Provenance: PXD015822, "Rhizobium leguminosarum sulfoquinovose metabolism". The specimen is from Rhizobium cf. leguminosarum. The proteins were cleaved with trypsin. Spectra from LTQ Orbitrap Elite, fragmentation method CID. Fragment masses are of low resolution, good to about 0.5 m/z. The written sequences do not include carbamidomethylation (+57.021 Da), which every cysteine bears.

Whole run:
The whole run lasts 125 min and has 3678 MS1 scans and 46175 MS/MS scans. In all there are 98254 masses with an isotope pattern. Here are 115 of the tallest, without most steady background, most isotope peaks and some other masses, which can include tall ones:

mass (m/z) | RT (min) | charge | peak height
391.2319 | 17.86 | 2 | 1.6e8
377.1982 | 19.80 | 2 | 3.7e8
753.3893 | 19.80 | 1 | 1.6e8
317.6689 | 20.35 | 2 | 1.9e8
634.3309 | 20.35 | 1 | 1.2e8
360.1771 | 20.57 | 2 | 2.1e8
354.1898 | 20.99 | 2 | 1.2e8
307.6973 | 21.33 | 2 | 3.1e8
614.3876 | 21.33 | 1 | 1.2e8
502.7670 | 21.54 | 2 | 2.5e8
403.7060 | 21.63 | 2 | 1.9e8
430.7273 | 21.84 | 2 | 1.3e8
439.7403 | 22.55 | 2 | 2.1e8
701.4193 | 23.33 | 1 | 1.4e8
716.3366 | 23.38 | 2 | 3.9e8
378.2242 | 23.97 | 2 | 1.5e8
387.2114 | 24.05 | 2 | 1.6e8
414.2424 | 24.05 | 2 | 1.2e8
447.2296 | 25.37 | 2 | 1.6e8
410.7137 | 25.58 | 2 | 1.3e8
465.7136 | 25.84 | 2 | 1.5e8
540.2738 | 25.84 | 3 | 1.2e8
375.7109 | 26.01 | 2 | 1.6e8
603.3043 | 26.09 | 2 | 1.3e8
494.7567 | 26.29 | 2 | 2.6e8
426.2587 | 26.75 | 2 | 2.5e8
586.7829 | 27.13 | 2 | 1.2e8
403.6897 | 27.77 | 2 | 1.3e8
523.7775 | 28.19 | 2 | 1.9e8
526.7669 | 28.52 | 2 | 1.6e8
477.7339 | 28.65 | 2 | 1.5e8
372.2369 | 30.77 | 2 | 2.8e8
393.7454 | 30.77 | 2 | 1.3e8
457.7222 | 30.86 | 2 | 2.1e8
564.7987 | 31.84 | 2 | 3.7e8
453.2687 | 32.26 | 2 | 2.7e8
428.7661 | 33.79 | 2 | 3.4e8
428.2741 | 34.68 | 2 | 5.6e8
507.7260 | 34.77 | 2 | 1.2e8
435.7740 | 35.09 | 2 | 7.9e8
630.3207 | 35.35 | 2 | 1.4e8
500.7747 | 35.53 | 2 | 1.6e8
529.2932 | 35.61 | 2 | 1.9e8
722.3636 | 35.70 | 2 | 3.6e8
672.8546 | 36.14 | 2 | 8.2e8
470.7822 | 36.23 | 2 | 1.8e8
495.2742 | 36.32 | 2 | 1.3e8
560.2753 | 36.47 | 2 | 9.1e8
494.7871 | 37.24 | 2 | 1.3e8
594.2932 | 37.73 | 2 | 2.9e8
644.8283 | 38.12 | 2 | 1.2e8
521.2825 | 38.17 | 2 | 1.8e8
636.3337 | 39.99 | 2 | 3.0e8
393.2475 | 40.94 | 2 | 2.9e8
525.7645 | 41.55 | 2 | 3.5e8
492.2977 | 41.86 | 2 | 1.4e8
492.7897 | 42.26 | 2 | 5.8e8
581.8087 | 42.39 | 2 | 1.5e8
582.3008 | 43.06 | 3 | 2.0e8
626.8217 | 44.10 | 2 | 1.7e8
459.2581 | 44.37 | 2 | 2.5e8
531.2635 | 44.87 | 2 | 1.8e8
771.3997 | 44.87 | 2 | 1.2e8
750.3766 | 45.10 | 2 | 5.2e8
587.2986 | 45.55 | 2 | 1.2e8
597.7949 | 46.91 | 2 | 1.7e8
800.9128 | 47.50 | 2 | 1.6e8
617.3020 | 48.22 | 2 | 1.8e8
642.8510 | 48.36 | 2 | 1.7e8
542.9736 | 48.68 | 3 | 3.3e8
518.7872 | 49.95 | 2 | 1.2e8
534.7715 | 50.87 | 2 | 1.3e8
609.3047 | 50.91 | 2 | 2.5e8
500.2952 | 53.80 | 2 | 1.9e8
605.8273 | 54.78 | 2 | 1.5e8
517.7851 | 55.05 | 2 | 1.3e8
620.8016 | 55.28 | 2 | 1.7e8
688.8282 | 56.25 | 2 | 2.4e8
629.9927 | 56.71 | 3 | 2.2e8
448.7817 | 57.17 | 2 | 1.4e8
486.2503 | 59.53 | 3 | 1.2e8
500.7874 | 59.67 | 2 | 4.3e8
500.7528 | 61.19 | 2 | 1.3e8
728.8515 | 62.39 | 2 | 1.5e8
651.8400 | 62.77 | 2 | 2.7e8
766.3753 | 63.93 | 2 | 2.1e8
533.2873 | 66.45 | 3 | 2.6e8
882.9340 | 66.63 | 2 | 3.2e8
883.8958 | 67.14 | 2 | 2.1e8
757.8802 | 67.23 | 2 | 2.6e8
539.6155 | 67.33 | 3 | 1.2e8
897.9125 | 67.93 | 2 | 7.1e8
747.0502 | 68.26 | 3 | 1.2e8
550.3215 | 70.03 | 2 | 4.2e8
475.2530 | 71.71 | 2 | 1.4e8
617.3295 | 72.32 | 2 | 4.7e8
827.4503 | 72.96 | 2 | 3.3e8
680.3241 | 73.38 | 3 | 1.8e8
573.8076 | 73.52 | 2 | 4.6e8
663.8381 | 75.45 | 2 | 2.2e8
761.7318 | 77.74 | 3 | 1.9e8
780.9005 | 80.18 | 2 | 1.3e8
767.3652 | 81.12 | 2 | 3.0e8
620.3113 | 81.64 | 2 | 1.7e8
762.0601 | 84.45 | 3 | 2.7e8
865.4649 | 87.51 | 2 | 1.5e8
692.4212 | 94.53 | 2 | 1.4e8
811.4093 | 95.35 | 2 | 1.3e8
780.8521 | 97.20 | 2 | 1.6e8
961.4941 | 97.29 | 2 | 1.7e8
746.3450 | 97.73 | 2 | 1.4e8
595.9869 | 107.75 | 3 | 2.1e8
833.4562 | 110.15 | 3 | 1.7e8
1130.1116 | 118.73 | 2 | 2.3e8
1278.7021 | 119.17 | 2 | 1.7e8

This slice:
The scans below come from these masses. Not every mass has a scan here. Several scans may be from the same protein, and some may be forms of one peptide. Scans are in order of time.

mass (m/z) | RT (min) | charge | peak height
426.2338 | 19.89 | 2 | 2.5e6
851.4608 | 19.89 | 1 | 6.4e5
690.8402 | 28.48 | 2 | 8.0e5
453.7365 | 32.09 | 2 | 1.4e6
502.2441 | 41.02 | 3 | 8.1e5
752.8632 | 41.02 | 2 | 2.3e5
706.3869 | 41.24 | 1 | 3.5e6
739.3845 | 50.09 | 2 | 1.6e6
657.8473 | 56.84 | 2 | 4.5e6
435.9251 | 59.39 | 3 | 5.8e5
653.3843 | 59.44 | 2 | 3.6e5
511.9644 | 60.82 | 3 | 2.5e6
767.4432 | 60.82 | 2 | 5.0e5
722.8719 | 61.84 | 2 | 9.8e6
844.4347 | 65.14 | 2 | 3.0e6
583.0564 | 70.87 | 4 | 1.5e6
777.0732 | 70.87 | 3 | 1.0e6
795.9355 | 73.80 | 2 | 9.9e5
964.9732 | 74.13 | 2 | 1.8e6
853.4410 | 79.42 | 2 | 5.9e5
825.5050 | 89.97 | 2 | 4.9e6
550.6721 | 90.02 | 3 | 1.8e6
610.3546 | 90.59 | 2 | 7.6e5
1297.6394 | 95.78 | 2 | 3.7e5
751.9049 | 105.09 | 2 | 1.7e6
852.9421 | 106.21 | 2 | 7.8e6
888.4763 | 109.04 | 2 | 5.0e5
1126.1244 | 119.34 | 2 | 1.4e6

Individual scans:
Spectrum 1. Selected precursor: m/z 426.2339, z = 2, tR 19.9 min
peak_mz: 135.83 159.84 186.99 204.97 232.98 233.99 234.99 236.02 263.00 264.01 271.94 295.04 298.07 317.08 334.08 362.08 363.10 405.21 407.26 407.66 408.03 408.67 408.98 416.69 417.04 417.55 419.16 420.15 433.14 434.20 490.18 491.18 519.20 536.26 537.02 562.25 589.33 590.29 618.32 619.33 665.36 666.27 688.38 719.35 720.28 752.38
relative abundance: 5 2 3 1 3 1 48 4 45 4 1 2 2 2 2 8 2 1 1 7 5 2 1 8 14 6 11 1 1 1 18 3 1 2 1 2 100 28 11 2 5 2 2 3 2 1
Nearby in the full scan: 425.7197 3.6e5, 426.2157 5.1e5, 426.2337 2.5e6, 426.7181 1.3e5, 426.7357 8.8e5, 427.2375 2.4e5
Plausible peptides:
  YVVAGAGSK, almost certain, 99%
Assigned peaks: a_2 = 234.99, b_2 = 263.00, b_3 or y_4 = 362.08, prec-H2O^2 = 417.04, y_5 = 419.16, y_5+i = 420.15, y_6 or b_5 = 490.18, y_7 = 589.33, y_7+i = 590.29, b_7 = 618.32, b_7+i = 619.33, y_8 = 688.38

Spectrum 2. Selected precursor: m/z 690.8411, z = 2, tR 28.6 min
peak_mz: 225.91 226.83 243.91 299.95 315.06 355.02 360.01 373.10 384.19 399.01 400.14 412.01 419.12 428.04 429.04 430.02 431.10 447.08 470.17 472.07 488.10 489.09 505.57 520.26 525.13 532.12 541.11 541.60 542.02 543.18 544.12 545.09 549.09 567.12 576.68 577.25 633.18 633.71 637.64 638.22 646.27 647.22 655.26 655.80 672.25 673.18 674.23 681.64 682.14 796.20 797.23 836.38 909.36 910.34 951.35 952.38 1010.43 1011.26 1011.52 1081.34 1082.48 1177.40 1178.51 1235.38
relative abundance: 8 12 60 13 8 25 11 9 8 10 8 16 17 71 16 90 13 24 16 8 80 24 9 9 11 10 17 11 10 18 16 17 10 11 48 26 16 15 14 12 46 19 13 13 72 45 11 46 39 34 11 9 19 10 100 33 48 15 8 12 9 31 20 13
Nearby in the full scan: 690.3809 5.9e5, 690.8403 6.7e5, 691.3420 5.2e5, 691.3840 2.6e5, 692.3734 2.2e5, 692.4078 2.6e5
Plausible peptides:
  DIAATINHDPEGK, almost certain, 99%
Assigned peaks: b_3 = 299.95, y_3-H2O = 315.06, y_4 = 430.02, y_4+i = 431.10, b_5 = 472.07, y_9^2 = 505.57, y_10^2 = 541.11, y_5 = 545.09, b_6-H2O = 567.12, y_11^2 = 576.68, y_12^2 = 633.18, prec-H2O^2 = 681.64, y_6 = 682.14, y_7 = 796.20, y_7+i = 797.23, b_8 = 836.38, y_8 = 909.36, y_8+i = 910.34, b_9 = 951.35, b_9+i = 952.38, y_9 = 1010.43, y_9+i = 1011.26, y_10 = 1081.34, y_10+i = 1082.48, b_11 = 1177.40, b_11+i = 1178.51

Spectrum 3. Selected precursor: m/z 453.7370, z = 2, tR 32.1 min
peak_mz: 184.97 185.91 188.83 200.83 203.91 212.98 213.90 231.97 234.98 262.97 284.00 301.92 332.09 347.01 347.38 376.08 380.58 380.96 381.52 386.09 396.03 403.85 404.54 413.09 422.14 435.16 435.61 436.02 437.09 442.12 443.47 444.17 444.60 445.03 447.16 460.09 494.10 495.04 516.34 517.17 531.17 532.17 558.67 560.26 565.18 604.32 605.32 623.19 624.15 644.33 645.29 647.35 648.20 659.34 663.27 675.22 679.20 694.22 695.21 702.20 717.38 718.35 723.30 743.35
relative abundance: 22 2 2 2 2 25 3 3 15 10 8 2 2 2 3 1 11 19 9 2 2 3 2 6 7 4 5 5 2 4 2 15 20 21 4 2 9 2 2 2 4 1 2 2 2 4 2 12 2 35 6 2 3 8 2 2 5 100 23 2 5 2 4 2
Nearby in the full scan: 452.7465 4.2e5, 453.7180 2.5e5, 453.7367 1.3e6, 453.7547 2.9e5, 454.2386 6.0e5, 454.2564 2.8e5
Plausible peptides:
  VIAEFDGR, almost certain, 99%
Assigned peaks: a_2 = 184.97, b_2 = 212.98, y_2 = 231.97, b_3 = 284.00, y_3 = 347.01, b_4 = 413.09, prec-H2O^2 = 444.60, y_4 = 494.10, y_4+i = 495.04, b_5 = 560.26, y_5 = 623.19, y_5+i = 624.15, b_6 = 675.22, y_6 = 694.22, y_6+i = 695.21

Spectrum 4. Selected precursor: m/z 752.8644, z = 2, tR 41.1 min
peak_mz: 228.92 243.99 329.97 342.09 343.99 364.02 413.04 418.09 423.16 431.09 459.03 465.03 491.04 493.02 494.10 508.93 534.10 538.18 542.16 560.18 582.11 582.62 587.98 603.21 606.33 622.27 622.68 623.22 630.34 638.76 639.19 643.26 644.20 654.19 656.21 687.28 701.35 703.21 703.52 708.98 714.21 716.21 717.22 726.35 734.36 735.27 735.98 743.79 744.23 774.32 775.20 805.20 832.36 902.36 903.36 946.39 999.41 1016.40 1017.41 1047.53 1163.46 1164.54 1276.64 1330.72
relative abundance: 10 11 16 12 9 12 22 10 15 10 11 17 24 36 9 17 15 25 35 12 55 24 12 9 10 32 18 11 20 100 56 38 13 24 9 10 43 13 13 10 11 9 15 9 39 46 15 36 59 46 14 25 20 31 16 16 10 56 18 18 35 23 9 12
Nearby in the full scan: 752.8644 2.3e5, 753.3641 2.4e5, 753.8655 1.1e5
Plausible peptides:
  VEIFNQMTETHR, almost certain, 99%
Assigned peaks: b_2 = 228.92, b_3 = 342.09, y_3 = 413.04, y_8^2 = 508.93, y_4 = 542.16, y_9^2 = 582.11, b_5 = 603.21, y_10^2 = 638.76, y_5 = 643.26, y_5+i = 644.20, y_11^2 = 703.52, b_6-NH3 = 714.21, prec-H2O^2 = 744.23, y_6 = 774.32, y_6+i = 775.20, y_7 = 902.36, y_7+i = 903.36, b_8-NH3 = 946.39, y_8-NH3 = 999.41, y_8 = 1016.40, y_8+i = 1017.41, y_9 = 1163.46, y_9+i = 1164.54, y_10 = 1276.64

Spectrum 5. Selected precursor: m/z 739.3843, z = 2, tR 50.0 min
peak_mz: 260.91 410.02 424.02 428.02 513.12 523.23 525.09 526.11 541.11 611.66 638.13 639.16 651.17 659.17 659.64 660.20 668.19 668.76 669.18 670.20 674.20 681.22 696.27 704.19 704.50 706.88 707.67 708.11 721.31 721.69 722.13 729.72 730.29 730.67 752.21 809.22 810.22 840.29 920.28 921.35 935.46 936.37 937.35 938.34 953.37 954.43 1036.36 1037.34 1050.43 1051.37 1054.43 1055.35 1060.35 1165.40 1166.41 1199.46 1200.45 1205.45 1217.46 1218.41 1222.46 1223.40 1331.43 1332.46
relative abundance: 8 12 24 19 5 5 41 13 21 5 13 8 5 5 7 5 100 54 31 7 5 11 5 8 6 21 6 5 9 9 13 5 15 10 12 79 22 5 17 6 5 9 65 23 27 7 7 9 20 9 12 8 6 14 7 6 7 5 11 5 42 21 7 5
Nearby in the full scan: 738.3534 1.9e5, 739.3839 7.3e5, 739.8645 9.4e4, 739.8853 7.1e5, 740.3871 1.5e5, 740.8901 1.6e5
Plausible peptides:
  AAIGDIQGNLTYNK, almost certain, 99%
Assigned peaks: y_2 = 260.91, b_5-H2O = 410.02, y_3 = 424.02, b_5 = 428.02, a_6 = 513.12, b_6-H2O = 523.23, y_4 = 525.09, y_4+i = 526.11, b_6 = 541.11, y_11^2 = 611.66, y_5 = 638.13, b_7-H2O = 651.17, y_12-H2O^2 = 659.17, y_12^2 = 668.19, y_13^2 = 704.19, prec-H2O^2 = 730.29, y_6 = 752.21, y_7 = 809.22, y_7+i = 810.22, b_9 = 840.29, y_8-NH3 = 920.28, y_8-NH3+i = 921.35, b_10-H2O = 935.46, b_10-NH3 = 936.37, y_8 = 937.35, y_8+i = 938.34, b_10 = 953.37, b_10+i = 954.43, b_11-H2O = 1036.36, b_11-NH3 = 1037.34, y_9 = 1050.43, y_9+i = 1051.37, b_11 = 1054.43, b_11+i = 1055.35, y_10 = 1165.40, y_10+i = 1166.41, b_12-H2O = 1199.46, b_12-NH3 = 1200.45, y_11-NH3 = 1205.45, b_12 = 1217.46, b_12+i = 1218.41, y_11 = 1222.46, y_11+i = 1223.40, b_13 = 1331.43, b_13+i = 1332.46

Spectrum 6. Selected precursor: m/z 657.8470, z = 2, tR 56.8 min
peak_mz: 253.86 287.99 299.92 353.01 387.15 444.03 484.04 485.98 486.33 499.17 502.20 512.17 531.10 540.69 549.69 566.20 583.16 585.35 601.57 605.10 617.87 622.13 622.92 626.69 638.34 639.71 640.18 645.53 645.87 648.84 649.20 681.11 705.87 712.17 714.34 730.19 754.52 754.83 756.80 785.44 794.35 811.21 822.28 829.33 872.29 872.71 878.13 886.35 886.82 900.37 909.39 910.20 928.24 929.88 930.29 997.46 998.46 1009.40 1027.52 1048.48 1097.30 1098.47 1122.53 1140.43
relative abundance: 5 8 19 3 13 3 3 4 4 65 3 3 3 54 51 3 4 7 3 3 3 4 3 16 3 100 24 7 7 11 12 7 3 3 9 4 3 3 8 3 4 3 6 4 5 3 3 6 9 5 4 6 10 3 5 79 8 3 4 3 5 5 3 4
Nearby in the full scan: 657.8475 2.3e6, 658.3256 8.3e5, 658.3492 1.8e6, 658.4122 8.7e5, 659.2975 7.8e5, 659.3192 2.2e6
Plausible peptides:
  DTTPDAEVVVIR, almost certain, 99%
Assigned peaks: b_3-H2O = 299.92, y_3 = 387.15, y_4 = 486.33, y_9^2 = 499.17, a_5 = 502.20, b_5-H2O = 512.17, y_10-H2O^2 = 540.69, y_10^2 = 549.69, b_6-H2O = 583.16, y_5 = 585.35, prec-H2O^2 = 648.84, b_7-H2O = 712.17, y_6 = 714.34, b_7 = 730.19, y_7 = 785.44, b_8-H2O = 811.21, b_8 = 829.33, b_9 = 928.24, y_9 = 997.46, y_9+i = 998.46, b_10-H2O = 1009.40, b_10 = 1027.52, y_10 = 1098.47, b_11-H2O = 1122.53, b_11 = 1140.43

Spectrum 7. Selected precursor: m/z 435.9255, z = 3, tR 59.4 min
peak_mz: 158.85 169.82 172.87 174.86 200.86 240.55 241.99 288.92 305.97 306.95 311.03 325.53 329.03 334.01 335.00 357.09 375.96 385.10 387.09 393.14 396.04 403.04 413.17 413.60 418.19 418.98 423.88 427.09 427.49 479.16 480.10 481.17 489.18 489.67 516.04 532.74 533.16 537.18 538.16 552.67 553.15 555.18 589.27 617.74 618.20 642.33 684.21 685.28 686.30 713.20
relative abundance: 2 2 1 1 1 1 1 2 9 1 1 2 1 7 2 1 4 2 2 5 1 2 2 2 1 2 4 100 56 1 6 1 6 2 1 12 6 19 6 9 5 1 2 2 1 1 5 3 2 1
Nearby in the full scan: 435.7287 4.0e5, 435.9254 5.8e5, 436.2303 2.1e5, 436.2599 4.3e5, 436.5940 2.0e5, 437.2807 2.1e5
Plausible peptides:
  AGLSILTGIPHAR, almost certain, 99%
Assigned peaks: y_8-H2O^2 = 423.88, y_9^2 = 489.18, y_10^2 = 532.74, b_6-H2O = 537.18, b_6-H2O+i = 538.16, y_11^2 = 589.27

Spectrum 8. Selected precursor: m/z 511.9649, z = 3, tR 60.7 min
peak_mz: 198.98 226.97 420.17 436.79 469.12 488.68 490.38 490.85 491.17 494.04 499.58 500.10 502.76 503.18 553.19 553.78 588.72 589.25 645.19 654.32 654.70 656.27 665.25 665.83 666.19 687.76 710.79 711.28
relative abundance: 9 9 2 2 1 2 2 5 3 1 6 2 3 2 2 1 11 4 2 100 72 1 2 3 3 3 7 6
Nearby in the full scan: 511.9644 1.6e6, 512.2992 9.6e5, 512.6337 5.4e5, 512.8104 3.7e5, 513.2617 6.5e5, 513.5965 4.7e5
Plausible peptides:
  LLMAEHPGLNVIVK, almost certain, 99%
Assigned peaks: a_2 = 198.98, b_2 = 226.97, y_12^3 = 436.79, y_11^2 or b_11^2 = 588.72, y_12^2 = 654.32, y_13^2 = 710.79

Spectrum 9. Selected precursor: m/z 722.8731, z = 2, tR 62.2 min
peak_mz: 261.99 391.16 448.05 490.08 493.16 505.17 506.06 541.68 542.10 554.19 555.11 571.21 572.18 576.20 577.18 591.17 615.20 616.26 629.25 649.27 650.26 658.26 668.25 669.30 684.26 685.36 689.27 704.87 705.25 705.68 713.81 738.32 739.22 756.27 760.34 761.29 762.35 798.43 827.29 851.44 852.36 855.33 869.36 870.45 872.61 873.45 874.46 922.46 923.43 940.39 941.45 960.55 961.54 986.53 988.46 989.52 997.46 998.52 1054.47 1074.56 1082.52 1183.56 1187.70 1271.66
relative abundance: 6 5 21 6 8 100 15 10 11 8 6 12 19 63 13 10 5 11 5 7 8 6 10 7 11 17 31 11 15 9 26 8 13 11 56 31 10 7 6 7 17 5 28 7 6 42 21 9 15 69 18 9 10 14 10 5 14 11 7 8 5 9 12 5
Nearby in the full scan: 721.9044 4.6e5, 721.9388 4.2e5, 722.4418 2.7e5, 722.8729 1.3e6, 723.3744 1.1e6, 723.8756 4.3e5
Plausible peptides:
  GNASEIIALAGGESR, almost certain, 99%
Assigned peaks: y_2 = 261.99, y_3 = 391.16, y_4 = 448.05, y_5 = 505.17, y_5+i = 506.06, b_6-H2O = 554.19, b_6 = 572.18, y_6 = 576.20, y_6+i = 577.18, b_7-NH3 = 668.25, b_7 = 685.36, y_7 = 689.27, prec-H2O^2 = 713.81, b_8-H2O = 738.32, b_8-NH3 = 739.22, b_8 = 756.27, y_8 = 760.34, y_8+i = 761.29, b_9-H2O = 851.44, b_9-NH3 = 852.36, y_9-H2O = 855.33, b_9 = 869.36, b_9+i = 870.45, y_9 = 873.45, y_9+i = 874.46, b_10-H2O = 922.46, b_10-NH3 = 923.43, b_10 = 940.39, b_10+i = 941.45, y_10 = 986.53, b_11 = 997.46, b_11+i = 998.52, b_12 = 1054.47, b_13 = 1183.56

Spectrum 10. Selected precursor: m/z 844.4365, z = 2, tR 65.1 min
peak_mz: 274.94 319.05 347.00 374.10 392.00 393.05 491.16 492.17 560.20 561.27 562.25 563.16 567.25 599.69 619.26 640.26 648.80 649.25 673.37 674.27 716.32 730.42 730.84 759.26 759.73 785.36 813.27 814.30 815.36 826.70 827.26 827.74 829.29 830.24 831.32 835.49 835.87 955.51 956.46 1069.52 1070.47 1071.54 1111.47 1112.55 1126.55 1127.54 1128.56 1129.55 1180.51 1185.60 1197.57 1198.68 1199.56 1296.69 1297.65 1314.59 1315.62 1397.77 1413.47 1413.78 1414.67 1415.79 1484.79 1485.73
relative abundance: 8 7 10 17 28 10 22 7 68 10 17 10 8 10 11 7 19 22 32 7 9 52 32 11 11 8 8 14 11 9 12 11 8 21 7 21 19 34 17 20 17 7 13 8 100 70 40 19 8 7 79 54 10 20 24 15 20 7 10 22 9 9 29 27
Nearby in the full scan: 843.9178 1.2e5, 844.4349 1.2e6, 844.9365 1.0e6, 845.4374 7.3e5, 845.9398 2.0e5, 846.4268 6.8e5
Plausible peptides:
  DLYVAGNNPALGEVAGK, almost certain, 99%
Assigned peaks: b_3-H2O = 374.10, b_4 = 491.16, b_4+i = 492.17, y_6 = 560.20, y_6+i = 561.27, b_5 = 562.25, b_6 = 619.26, y_14^2 = 648.80, y_7 = 673.37, y_7+i = 674.27, b_7-NH3 = 716.32, y_15^2 = 730.42, b_8-H2O = 829.29, prec-H2O^2 = 835.49, y_10 = 955.51, y_10+i = 956.46, y_11 = 1069.52, y_11+i = 1070.47, b_11-NH3 = 1111.47, b_11-NH3+i = 1112.55, y_12 = 1126.55, y_12+i = 1127.54, b_12 = 1185.60, y_13 = 1197.57, y_13+i = 1198.68, y_14 = 1296.69, b_13-NH3 = 1297.65, b_13 = 1314.59, b_14 = 1413.78, b_14+i = 1414.67, b_15 = 1484.79, b_15+i = 1485.73

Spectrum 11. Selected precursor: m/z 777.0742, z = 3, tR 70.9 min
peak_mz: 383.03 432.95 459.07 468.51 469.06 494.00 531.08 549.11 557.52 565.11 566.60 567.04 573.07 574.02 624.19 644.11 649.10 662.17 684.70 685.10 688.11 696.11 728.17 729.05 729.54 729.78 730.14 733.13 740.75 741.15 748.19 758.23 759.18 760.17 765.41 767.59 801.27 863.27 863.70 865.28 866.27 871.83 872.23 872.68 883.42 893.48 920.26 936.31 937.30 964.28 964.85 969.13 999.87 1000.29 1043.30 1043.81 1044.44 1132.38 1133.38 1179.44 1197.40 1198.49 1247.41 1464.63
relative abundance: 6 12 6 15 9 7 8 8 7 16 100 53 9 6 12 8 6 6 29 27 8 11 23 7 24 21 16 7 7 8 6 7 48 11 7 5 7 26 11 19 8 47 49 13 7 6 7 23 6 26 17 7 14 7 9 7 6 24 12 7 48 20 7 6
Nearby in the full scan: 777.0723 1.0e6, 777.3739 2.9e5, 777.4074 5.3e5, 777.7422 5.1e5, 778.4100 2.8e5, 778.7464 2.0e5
Plausible peptides:
  AATSAGKPWVLDPVAHYATAFR, almost certain, 99%
Assigned peaks: y_7^2 = 432.95, b_6 = 459.07, y_8^2 = 468.51, y_4 = 494.00, y_14^3 = 549.11, y_5 = 565.11, y_10^2 = 566.60, y_11^2 or y_16^3 = 624.19, y_19^3 = 696.11, y_6 = 728.17, y_6+i = 729.05, y_20^3 = 729.78, y_13^2 = 730.14, b_16^2 = 801.27, y_15-NH3^2 or y_15-H2O^2 = 863.27, y_7 = 865.28, y_7+i = 866.27, y_15^2 = 872.23, y_8 = 936.31, y_8+i = 937.30, y_17^2 = 964.28, y_18^2 = 999.87, y_19^2 = 1043.30, y_10 = 1132.38, y_10+i = 1133.38, b_12-H2O = 1179.44, b_12 = 1197.40, b_12+i = 1198.49, y_11 = 1247.41, b_15 = 1464.63

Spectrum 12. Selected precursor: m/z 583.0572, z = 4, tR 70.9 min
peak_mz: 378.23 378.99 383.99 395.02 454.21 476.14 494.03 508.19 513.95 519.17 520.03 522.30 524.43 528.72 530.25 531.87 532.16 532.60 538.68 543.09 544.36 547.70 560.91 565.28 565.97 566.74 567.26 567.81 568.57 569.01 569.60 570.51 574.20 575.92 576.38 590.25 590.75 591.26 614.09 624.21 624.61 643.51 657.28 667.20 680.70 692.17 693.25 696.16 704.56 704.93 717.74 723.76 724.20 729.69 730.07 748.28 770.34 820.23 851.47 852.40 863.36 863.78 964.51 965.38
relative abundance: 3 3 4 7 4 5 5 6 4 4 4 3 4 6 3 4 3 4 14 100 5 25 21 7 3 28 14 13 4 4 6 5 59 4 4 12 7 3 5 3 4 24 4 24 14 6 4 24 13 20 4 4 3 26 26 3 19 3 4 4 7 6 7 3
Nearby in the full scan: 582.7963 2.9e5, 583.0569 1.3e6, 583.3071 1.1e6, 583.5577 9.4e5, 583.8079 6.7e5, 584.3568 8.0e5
The same neutral mass as scan 11, in a different charge state and at about the same time. The peaks in common include scan 11's y_5, y_10^2 and y_19^3.
Plausible peptides:
  AATSAGKPWVLDPVAHYATAFR, highly likely, 90%
Assigned peaks: y_5 = 565.28, y_10^2 = 566.74, b_12-H2O^2 = 590.25, y_17^3 = 643.51, y_18^3 or b_8-NH3 = 667.20, y_12^2 = 680.70, y_19^3 = 696.16, y_20^3 or y_13^2 = 730.07

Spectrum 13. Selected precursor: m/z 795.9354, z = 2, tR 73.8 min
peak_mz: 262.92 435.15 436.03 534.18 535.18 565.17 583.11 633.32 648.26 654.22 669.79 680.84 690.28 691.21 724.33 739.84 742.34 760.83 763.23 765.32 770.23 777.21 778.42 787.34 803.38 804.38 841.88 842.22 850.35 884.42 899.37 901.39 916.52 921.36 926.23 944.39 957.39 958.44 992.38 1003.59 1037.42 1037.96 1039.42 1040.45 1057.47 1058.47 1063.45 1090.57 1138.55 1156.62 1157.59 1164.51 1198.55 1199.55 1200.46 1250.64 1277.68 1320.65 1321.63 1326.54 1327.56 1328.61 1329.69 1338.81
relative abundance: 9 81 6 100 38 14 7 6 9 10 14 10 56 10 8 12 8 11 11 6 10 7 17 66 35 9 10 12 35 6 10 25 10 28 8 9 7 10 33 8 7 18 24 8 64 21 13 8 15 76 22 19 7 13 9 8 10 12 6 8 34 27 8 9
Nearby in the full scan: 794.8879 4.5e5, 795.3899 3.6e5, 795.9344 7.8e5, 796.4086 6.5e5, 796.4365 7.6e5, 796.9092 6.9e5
Plausible peptides:
  IVQCSSILGVVPYR, almost certain, 99%
Assigned peaks: y_3 = 435.15, y_3+i = 436.03, y_4 = 534.18, y_4+i = 535.18, y_5 = 633.32, y_6 = 690.28, y_6+i = 691.21, y_13^2 = 739.84, b_7-H2O = 770.23, prec-H2O^2 = 787.34, y_7 = 803.38, y_7+i = 804.38, b_8-NH3 = 884.42, b_8 = 901.39, y_8 = 916.52, b_9 = 958.44, y_9 = 1003.59, b_10-H2O = 1039.42, b_10 = 1057.47, b_10+i = 1058.47, y_10 = 1090.57, b_11-H2O = 1138.55, b_11 = 1156.62, b_11+i = 1157.59, y_11 = 1250.64

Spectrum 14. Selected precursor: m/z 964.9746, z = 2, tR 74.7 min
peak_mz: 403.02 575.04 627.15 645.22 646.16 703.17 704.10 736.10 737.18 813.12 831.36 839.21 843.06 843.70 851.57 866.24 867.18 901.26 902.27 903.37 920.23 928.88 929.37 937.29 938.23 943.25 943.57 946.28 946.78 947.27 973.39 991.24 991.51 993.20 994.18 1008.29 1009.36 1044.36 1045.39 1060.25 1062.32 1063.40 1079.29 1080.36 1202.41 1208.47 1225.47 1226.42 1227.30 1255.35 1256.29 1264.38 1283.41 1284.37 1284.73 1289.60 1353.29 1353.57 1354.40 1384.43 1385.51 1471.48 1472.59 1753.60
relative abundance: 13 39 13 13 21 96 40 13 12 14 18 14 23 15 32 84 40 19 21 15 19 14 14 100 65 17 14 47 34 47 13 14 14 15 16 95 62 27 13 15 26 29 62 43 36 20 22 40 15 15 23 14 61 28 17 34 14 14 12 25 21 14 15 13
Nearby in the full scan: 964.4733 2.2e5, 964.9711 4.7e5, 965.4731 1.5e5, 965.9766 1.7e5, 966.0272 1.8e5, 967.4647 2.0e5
Plausible peptides: no peptide assigned

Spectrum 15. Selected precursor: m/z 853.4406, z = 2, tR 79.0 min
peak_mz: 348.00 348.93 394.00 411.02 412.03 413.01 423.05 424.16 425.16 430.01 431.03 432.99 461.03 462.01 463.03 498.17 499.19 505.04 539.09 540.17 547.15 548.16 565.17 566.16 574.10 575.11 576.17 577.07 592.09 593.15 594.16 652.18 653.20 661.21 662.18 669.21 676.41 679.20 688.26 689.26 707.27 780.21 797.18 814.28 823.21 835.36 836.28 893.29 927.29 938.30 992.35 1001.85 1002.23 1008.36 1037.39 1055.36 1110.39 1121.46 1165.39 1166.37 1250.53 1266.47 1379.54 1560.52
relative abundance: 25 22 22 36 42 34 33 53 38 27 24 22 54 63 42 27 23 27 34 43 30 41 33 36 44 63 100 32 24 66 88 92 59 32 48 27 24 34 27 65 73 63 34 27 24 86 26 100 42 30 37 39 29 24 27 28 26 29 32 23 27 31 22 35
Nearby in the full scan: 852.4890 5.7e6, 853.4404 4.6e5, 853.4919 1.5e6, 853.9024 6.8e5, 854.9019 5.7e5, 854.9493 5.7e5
Plausible peptides:
  AVVAVTGAVDFVTDGER, highly likely, 90%
Assigned peaks: b_8 = 669.21, y_6 = 676.41, y_7 = 823.21, y_8 = 938.30, y_9 = 1037.39, y_11 = 1165.39, y_11+i = 1166.37, y_12 = 1266.47

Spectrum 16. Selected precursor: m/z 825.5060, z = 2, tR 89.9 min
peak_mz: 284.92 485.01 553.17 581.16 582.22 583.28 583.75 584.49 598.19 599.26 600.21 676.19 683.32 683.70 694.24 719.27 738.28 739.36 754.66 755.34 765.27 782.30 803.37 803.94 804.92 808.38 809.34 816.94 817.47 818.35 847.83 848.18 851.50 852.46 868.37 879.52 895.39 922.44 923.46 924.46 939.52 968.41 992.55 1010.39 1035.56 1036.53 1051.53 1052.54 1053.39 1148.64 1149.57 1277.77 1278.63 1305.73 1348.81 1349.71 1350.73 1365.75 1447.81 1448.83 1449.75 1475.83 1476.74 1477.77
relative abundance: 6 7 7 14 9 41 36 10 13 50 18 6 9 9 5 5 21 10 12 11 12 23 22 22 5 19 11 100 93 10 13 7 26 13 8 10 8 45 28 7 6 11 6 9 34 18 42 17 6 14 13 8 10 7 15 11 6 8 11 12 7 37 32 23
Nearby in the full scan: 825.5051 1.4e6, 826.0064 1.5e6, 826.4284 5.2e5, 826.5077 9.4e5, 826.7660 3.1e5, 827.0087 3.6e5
Plausible peptides:
  NAVAELLALRPTIIR, almost certain, 99%
Assigned peaks: b_3 = 284.92, b_5 = 485.01, b_6-NH3 = 581.16, y_10^2 = 583.28, b_6 = 598.19, y_5 = 599.26, y_5+i = 600.21, y_12^2 or a_7 = 683.32, b_7-NH3 = 694.24, y_6-NH3 or b_14^2 = 738.28, y_6 = 755.34, b_8-NH3 = 765.27, b_8 = 782.30, prec-H2O^2 = 816.94, prec-NH3^2 = 817.47, y_7-NH3 = 851.50, y_7-NH3+i = 852.46, y_7 = 868.37, b_9 = 895.39, y_8-NH3 = 922.44, y_8-NH3+i = 923.46, y_8 = 939.52, y_9-NH3 = 1035.56, y_9-NH3+i = 1036.53, b_10 = 1051.53, y_9 = 1052.54, y_9+i = 1053.39, b_11 or y_10-NH3 = 1148.64, y_11-NH3 = 1277.77, y_12-NH3 = 1348.81, y_12-NH3+i = 1349.71, y_12 = 1365.75, y_13-NH3 or a_14 = 1447.81, b_14 = 1475.83, b_14+i = 1476.74

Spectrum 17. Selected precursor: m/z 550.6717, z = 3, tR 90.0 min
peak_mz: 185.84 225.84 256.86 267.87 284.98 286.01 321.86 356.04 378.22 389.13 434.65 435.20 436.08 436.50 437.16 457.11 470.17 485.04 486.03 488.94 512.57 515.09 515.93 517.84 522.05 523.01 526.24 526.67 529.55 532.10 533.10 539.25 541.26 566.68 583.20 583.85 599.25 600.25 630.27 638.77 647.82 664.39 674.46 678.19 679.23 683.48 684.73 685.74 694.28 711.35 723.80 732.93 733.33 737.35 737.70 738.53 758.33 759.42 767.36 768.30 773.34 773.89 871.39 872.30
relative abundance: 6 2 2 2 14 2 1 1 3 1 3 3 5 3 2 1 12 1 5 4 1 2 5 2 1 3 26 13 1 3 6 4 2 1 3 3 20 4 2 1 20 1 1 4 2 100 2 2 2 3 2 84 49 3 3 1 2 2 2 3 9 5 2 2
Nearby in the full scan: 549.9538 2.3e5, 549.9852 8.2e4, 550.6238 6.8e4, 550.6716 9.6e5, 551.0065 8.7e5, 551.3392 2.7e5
The same neutral mass as scan 16, at another charge and at about the same time. Recurring here: that scan's b_3, y_5 and y_10^2.
Plausible peptides:
  NAVAELLALRPTIIR, almost certain, 99%
Assigned peaks: b_2 = 185.84, b_3 = 284.98, y_6^2 = 378.22, y_7^2 = 434.65, y_8^2 = 470.17, b_10^2 = 526.24, y_10^2 = 583.20, y_5 = 599.25, y_5+i = 600.25, y_11^2 = 647.82, y_12^2 = 683.48, b_7 = 711.35, y_13^2 = 732.93, y_6-H2O = 737.35, y_14^2 = 768.30

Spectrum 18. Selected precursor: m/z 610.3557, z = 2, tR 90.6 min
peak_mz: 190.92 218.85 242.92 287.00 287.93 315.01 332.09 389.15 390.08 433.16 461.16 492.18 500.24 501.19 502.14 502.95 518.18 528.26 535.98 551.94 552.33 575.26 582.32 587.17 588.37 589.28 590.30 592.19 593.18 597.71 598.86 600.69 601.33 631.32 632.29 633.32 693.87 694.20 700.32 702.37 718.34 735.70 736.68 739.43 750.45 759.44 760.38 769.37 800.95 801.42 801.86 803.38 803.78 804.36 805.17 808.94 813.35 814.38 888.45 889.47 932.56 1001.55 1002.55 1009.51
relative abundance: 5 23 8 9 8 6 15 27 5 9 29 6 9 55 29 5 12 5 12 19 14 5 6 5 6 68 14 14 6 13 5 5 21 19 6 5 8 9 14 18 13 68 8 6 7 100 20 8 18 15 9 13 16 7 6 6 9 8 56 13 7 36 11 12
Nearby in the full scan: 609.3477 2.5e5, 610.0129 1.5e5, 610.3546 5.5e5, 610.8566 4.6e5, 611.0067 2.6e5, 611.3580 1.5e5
Plausible peptides:
  FALEGLSITLR, almost certain, 99%
Assigned peaks: b_3 = 332.09, y_3 = 389.15, y_3+i = 390.08, a_4 = 433.16, b_4 = 461.16, y_9-H2O^2 = 492.18, b_5-H2O = 500.24, y_9^2 = 501.19, b_5 = 518.18, y_5 = 589.28, y_5+i = 590.30, prec-H2O^2 = 601.33, b_6 = 631.32, b_6+i = 632.29, b_7-H2O = 700.32, y_6 = 702.37, b_7 = 718.34, y_7 = 759.44, y_7+i = 760.38, a_8 = 803.38, b_8-H2O = 813.35, y_8 = 888.45, y_8+i = 889.47, b_9 = 932.56, y_9 = 1001.55, y_9+i = 1002.55

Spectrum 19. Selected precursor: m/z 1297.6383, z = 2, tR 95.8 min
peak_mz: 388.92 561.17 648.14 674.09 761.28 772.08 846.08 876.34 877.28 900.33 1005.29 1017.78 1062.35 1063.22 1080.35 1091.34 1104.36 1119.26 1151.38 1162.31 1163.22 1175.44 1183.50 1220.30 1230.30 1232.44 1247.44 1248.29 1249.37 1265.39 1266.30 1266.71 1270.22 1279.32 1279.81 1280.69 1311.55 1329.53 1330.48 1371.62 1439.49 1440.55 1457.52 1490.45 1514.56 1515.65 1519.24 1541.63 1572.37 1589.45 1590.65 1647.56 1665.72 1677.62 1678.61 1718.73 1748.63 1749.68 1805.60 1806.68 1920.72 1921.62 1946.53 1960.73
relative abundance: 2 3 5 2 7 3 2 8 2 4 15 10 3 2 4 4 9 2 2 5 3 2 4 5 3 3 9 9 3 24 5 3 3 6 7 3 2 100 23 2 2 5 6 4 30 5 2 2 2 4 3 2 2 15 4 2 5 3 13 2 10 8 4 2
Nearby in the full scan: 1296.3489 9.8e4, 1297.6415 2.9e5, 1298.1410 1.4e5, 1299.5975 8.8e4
Plausible peptides:
  IDALFNN[Deamidated]GAYGQPGAVEDLSTATLR, highly likely, 95%
Assigned peaks: y_3 = 388.92, y_5 = 561.17, y_6 = 648.14, b_6 = 674.09, y_7 = 761.28, b_7-NH3 = 772.08, b_8 = 846.08, y_8 = 876.34, y_8+i = 877.28, b_9-NH3 = 900.33, y_9 = 1005.29, y_20^2 = 1017.78, b_10-H2O = 1062.35, b_10 = 1080.35, y_21^2 = 1091.34, y_10 = 1104.36, b_11-H2O = 1119.26, y_11 = 1175.44, y_23^2 = 1183.50, y_12 = 1232.44, b_12-H2O = 1247.44, b_12-NH3 = 1248.29, b_12-NH3+i = 1249.37, b_12 = 1265.39, b_12+i = 1266.30, y_13-H2O = 1311.55, y_13 = 1329.53, y_13+i = 1330.48, y_14-H2O = 1439.49, y_14-NH3 = 1440.55, y_14 = 1457.52, b_15 = 1490.45, y_15 = 1514.56, y_15+i = 1515.65, b_16 = 1589.45, y_16 = 1677.62, y_16+i = 1678.61, b_17 = 1718.73, y_17 = 1748.63, y_17+i = 1749.68, y_18 = 1805.60, y_18+i = 1806.68, y_19 = 1920.72, y_19+i = 1921.62

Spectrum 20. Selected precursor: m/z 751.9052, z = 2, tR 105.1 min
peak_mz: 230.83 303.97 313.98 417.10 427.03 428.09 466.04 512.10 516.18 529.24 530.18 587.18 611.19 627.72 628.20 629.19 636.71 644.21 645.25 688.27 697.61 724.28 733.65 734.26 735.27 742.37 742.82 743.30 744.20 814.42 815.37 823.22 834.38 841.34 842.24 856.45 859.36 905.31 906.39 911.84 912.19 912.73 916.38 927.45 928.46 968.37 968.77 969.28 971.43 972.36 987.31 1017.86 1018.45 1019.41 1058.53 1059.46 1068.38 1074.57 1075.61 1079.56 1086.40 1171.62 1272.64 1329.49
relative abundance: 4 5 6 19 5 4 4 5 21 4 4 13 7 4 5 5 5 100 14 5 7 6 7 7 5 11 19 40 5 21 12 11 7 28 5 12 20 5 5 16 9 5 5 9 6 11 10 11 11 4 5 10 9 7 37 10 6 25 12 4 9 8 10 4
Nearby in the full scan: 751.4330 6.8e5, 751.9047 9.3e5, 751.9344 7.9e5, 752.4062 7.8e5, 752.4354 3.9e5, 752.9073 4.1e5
Plausible peptides:
  TETISDLVGAVLER, almost certain, 99%
Assigned peaks: b_3-H2O = 313.98, y_3 = 417.10, b_4-H2O = 427.03, y_4 = 516.18, y_5 = 587.18, b_6-H2O = 629.19, y_12^2 = 636.71, y_6 = 644.21, y_6+i = 645.25, prec-H2O^2 = 742.82, y_7 = 743.30, y_7+i = 744.20, b_8-H2O = 841.34, b_8-H2O+i = 842.24, y_8 = 856.45, b_8 = 859.36, b_9 = 916.38, y_9 = 971.43, y_9+i = 972.36, b_10 = 987.31, y_10 = 1058.53, y_10+i = 1059.46, b_11-H2O = 1068.38, b_11 = 1086.40, y_12 = 1272.64

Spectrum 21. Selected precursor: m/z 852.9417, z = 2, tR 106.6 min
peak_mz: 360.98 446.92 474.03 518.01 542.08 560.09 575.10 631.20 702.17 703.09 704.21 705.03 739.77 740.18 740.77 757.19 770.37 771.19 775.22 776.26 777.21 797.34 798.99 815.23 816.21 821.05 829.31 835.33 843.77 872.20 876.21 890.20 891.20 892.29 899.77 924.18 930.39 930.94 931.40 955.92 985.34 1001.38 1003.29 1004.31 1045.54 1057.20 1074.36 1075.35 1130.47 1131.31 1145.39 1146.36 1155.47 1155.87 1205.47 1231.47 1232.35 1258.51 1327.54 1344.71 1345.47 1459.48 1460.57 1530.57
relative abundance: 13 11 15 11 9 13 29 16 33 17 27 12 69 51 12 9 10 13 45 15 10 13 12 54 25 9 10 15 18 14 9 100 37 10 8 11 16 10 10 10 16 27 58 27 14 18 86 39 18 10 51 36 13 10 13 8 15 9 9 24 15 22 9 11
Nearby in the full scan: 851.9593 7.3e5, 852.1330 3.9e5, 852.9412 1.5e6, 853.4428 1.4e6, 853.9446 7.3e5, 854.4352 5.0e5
Plausible peptides:
  FLDALAALDAETLDAR, almost certain, 99%
Assigned peaks: y_3 = 360.98, b_4 = 446.92, y_4 = 474.03, b_5-H2O = 542.08, b_5 = 560.09, y_5 = 575.10, b_6 = 631.20, b_7 = 702.17, b_7+i = 703.09, y_6 = 704.21, y_6+i = 705.03, y_7-H2O = 757.19, y_7 = 775.22, y_7+i = 776.26, b_8-H2O = 797.34, b_8 = 815.23, b_8+i = 816.21, prec-H2O^2 = 843.77, y_8-H2O = 872.20, y_8 = 890.20, y_8+i = 891.20, b_9 = 930.39, y_9-H2O = 985.34, b_10 = 1001.38, y_9 = 1003.29, y_9+i = 1004.31, y_10 = 1074.36, y_10+i = 1075.35, b_11 = 1130.47, b_11+i = 1131.31, y_11 = 1145.39, y_11+i = 1146.36, b_12 = 1231.47, y_12 = 1258.51, b_14 = 1459.48, b_14+i = 1460.57, b_15 = 1530.57

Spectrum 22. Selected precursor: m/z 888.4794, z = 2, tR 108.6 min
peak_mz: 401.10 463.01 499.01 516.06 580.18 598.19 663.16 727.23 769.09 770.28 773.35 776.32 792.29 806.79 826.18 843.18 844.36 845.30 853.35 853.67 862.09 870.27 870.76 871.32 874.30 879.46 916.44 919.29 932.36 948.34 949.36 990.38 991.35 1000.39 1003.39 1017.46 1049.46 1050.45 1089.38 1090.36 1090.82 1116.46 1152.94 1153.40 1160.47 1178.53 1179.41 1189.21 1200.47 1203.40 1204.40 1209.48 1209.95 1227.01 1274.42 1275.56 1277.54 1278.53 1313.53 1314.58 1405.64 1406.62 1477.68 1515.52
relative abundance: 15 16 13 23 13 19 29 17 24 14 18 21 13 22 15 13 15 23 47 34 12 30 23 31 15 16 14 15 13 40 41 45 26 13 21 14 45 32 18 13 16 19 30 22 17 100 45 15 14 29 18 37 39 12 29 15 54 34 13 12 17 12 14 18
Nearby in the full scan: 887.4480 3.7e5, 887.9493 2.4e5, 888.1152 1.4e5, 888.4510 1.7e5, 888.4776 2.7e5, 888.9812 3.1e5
Plausible peptides:
  LSVAQVETGDLFDLIR, almost certain, 99%
Assigned peaks: y_3 = 401.10, b_6-H2O = 580.18, b_6 = 598.19, y_5 = 663.16, b_7 = 727.23, y_6 = 776.32, y_7-NH3 = 874.30, prec-H2O^2 = 879.46, y_8 = 948.34, b_10 = 1000.39, y_9 = 1049.46, y_9+i = 1050.45, y_10-H2O = 1160.47, y_10 = 1178.53, y_10+i = 1179.41, y_11 = 1277.54, y_11+i = 1278.53, y_12 = 1405.64, y_12+i = 1406.62

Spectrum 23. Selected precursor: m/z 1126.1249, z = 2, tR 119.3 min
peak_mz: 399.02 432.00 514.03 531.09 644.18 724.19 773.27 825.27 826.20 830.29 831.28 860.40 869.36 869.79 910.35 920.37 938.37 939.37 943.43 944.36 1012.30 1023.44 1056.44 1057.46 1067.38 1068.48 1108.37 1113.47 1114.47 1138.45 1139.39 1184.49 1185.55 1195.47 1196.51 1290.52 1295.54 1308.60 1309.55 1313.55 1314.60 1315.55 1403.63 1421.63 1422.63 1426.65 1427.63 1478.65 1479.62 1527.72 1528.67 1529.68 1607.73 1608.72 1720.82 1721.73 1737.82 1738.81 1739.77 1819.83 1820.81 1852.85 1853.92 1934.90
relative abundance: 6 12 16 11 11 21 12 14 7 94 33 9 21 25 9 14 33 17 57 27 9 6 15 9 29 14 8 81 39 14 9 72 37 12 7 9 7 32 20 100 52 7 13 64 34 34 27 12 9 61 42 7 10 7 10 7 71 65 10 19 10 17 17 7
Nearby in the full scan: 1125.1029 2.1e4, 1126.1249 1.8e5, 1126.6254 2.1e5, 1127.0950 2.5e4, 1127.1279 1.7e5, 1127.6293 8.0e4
Plausible peptides:
  DLGLDPITLEAGLLGEIVDVAK, almost certain, 99%
Assigned peaks: b_4 = 399.02, y_4 = 432.00, b_5 = 514.03, y_5 = 531.09, y_6 = 644.18, b_7 = 724.19, y_7 = 773.27, b_8 = 825.27, b_8+i = 826.20, y_8 = 830.29, y_8+i = 831.28, y_17-H2O^2 = 860.40, y_17^2 = 869.36, a_9 = 910.35, b_9-H2O = 920.37, b_9 = 938.37, b_9+i = 939.37, y_9 = 943.43, y_9+i = 944.36, y_10 = 1056.44, y_10+i = 1057.46, b_10 = 1067.38, y_11 = 1113.47, y_11+i = 1114.47, b_11 = 1138.45, b_11+i = 1139.39, y_12 = 1184.49, y_12+i = 1185.55, b_12 = 1195.47, b_12+i = 1196.51, b_13-H2O = 1290.52, y_13-H2O = 1295.54, b_13 = 1308.60, b_13+i = 1309.55, y_13 = 1313.55, y_13+i = 1314.60, b_14-H2O = 1403.63, b_14 = 1421.63, b_14+i = 1422.63, y_14 = 1426.65, y_14+i = 1427.63, b_15 = 1478.65, b_15+i = 1479.62, y_15 = 1527.72, y_15+i = 1528.67, b_16 = 1607.73, b_16+i = 1608.72, b_17 = 1720.82, b_17+i = 1721.73, y_17 = 1737.82, y_17+i = 1738.81, b_18 = 1819.83, b_18+i = 1820.81, y_18 = 1852.85, y_18+i = 1853.92, b_19 = 1934.90

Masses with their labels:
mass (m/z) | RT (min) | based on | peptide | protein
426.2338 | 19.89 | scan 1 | YVVAGAGSK | ABC transporter substrate-binding protein (A0A7Y2R1G4)
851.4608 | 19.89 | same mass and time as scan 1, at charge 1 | YVVAGAGSK | ABC transporter substrate-binding protein (A0A7Y2R1G4)
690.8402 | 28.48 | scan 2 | DIAATINHDPEGK | NAD-dependent epimerase/dehydratase family protein (A0A6P0DLJ8)
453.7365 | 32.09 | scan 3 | VIAEFDGR | 3-oxoadipate CoA-transferase (A0A154IPA1)
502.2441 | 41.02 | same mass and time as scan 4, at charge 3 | VEIFNQMTETHR | NAD-dependent epimerase/dehydratase family protein (A0A6P0DLJ8)
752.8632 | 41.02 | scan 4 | VEIFNQMTETHR | NAD-dependent epimerase/dehydratase family protein (A0A6P0DLJ8)
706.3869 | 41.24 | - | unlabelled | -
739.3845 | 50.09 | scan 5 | AAIGDIQGNLTYNK | 3-oxoadipate CoA-transferase (A0A154IPA1)
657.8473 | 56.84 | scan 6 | DTTPDAEVVVIR | ABC transporter substrate-binding protein (A0A7Y2R1G4)
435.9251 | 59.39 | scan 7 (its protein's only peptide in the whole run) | AGLSILTGIPHAR | Stress responsive protein (A0A1L3ZA50) (rests on one peptide)
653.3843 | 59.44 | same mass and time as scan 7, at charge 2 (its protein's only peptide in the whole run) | AGLSILTGIPHAR | Stress responsive protein (A0A1L3ZA50) (rests on one peptide)
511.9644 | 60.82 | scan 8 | LLMAEHPGLNVIVK | ABC transporter substrate-binding protein (A0A7Y2R1G4)
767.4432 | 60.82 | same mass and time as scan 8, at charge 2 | LLMAEHPGLNVIVK | ABC transporter substrate-binding protein (A0A7Y2R1G4)
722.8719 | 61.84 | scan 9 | GNASEIIALAGGESR | thiM
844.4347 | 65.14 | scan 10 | DLYVAGNNPALGEVAGK | ABC transporter substrate-binding protein (A0A7Y2R1G4)
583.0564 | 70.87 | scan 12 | AATSAGKPWVLDPVAHYATAFR | thiM
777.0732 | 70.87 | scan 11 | AATSAGKPWVLDPVAHYATAFR | thiM
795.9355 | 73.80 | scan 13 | IVQCSSILGVVPYR | Short-chain dehydrogenase/reductase (A0A154ILK9)
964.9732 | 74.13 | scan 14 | unlabelled | -
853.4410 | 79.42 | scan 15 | AVVAVTGAVDFVTDGER | thiM
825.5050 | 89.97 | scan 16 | NAVAELLALRPTIIR | thiM
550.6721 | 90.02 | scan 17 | NAVAELLALRPTIIR | thiM
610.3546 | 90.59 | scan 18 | FALEGLSITLR | Short-chain dehydrogenase/reductase (A0A154ILK9)
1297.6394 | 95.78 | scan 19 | IDALFNN[Deamidated]GAYGQPGAVEDLSTATLR | Short-chain dehydrogenase/reductase (A0A154ILK9)
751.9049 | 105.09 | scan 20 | TETISDLVGAVLER | Short-chain dehydrogenase/reductase (A0A154ILK9)
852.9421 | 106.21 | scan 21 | FLDALAALDAETLDAR | thiM
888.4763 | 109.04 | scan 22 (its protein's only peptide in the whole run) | LSVAQVETGDLFDLIR | Serine acetyltransferase (A0A2Z4YFB3) (rests on one peptide)
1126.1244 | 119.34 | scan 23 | DLGLDPITLEAGLLGEIVDVAK | NAD-dependent epimerase/dehydratase family protein (A0A6P0DLJ8)

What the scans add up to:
- Scans 1, 6, 8 and 10: 4 peptides of ABC transporter substrate-binding protein (HLI17_04765, A0A7Y2R1G4, Rhizobium laguerreae). These scans cover residues 53-66, 129-145, 149-160 and 240-248 of its 315 residues.
- Scans 2, 4 and 23: 3 peptides of NAD-dependent epimerase/dehydratase family protein (ELH90_21385, A0A6P0DLJ8, Rhizobium leguminosarum). These scans cover residues 296-307, 347-368 and 388-400 of its 406 residues.
- Scans 3 and 5: 2 peptides of 3-oxoadipate CoA-transferase (A4A59_10665, A0A154IPA1, Rhizobium leguminosarum). These scans cover residues 134-141 and 158-171 of its 235 residues.
- Scans 9, 11, 12, 15, 16, 17 and 21: 5 peptides of Hydroxyethylthiazole kinase (thiM, A0A7Y2W3U9, Rhizobium laguerreae). These scans cover residues 84-105, 107-136, 162-178 and 246-261 of its 267 residues.
- Scans 13, 18, 19 and 20: 4 peptides of Short-chain dehydrogenase/reductase (A4A59_00925, A0A154ILK9, Rhizobium leguminosarum). These scans cover residues 59-72, 77-101, 130-143 and 153-163 of its 277 residues.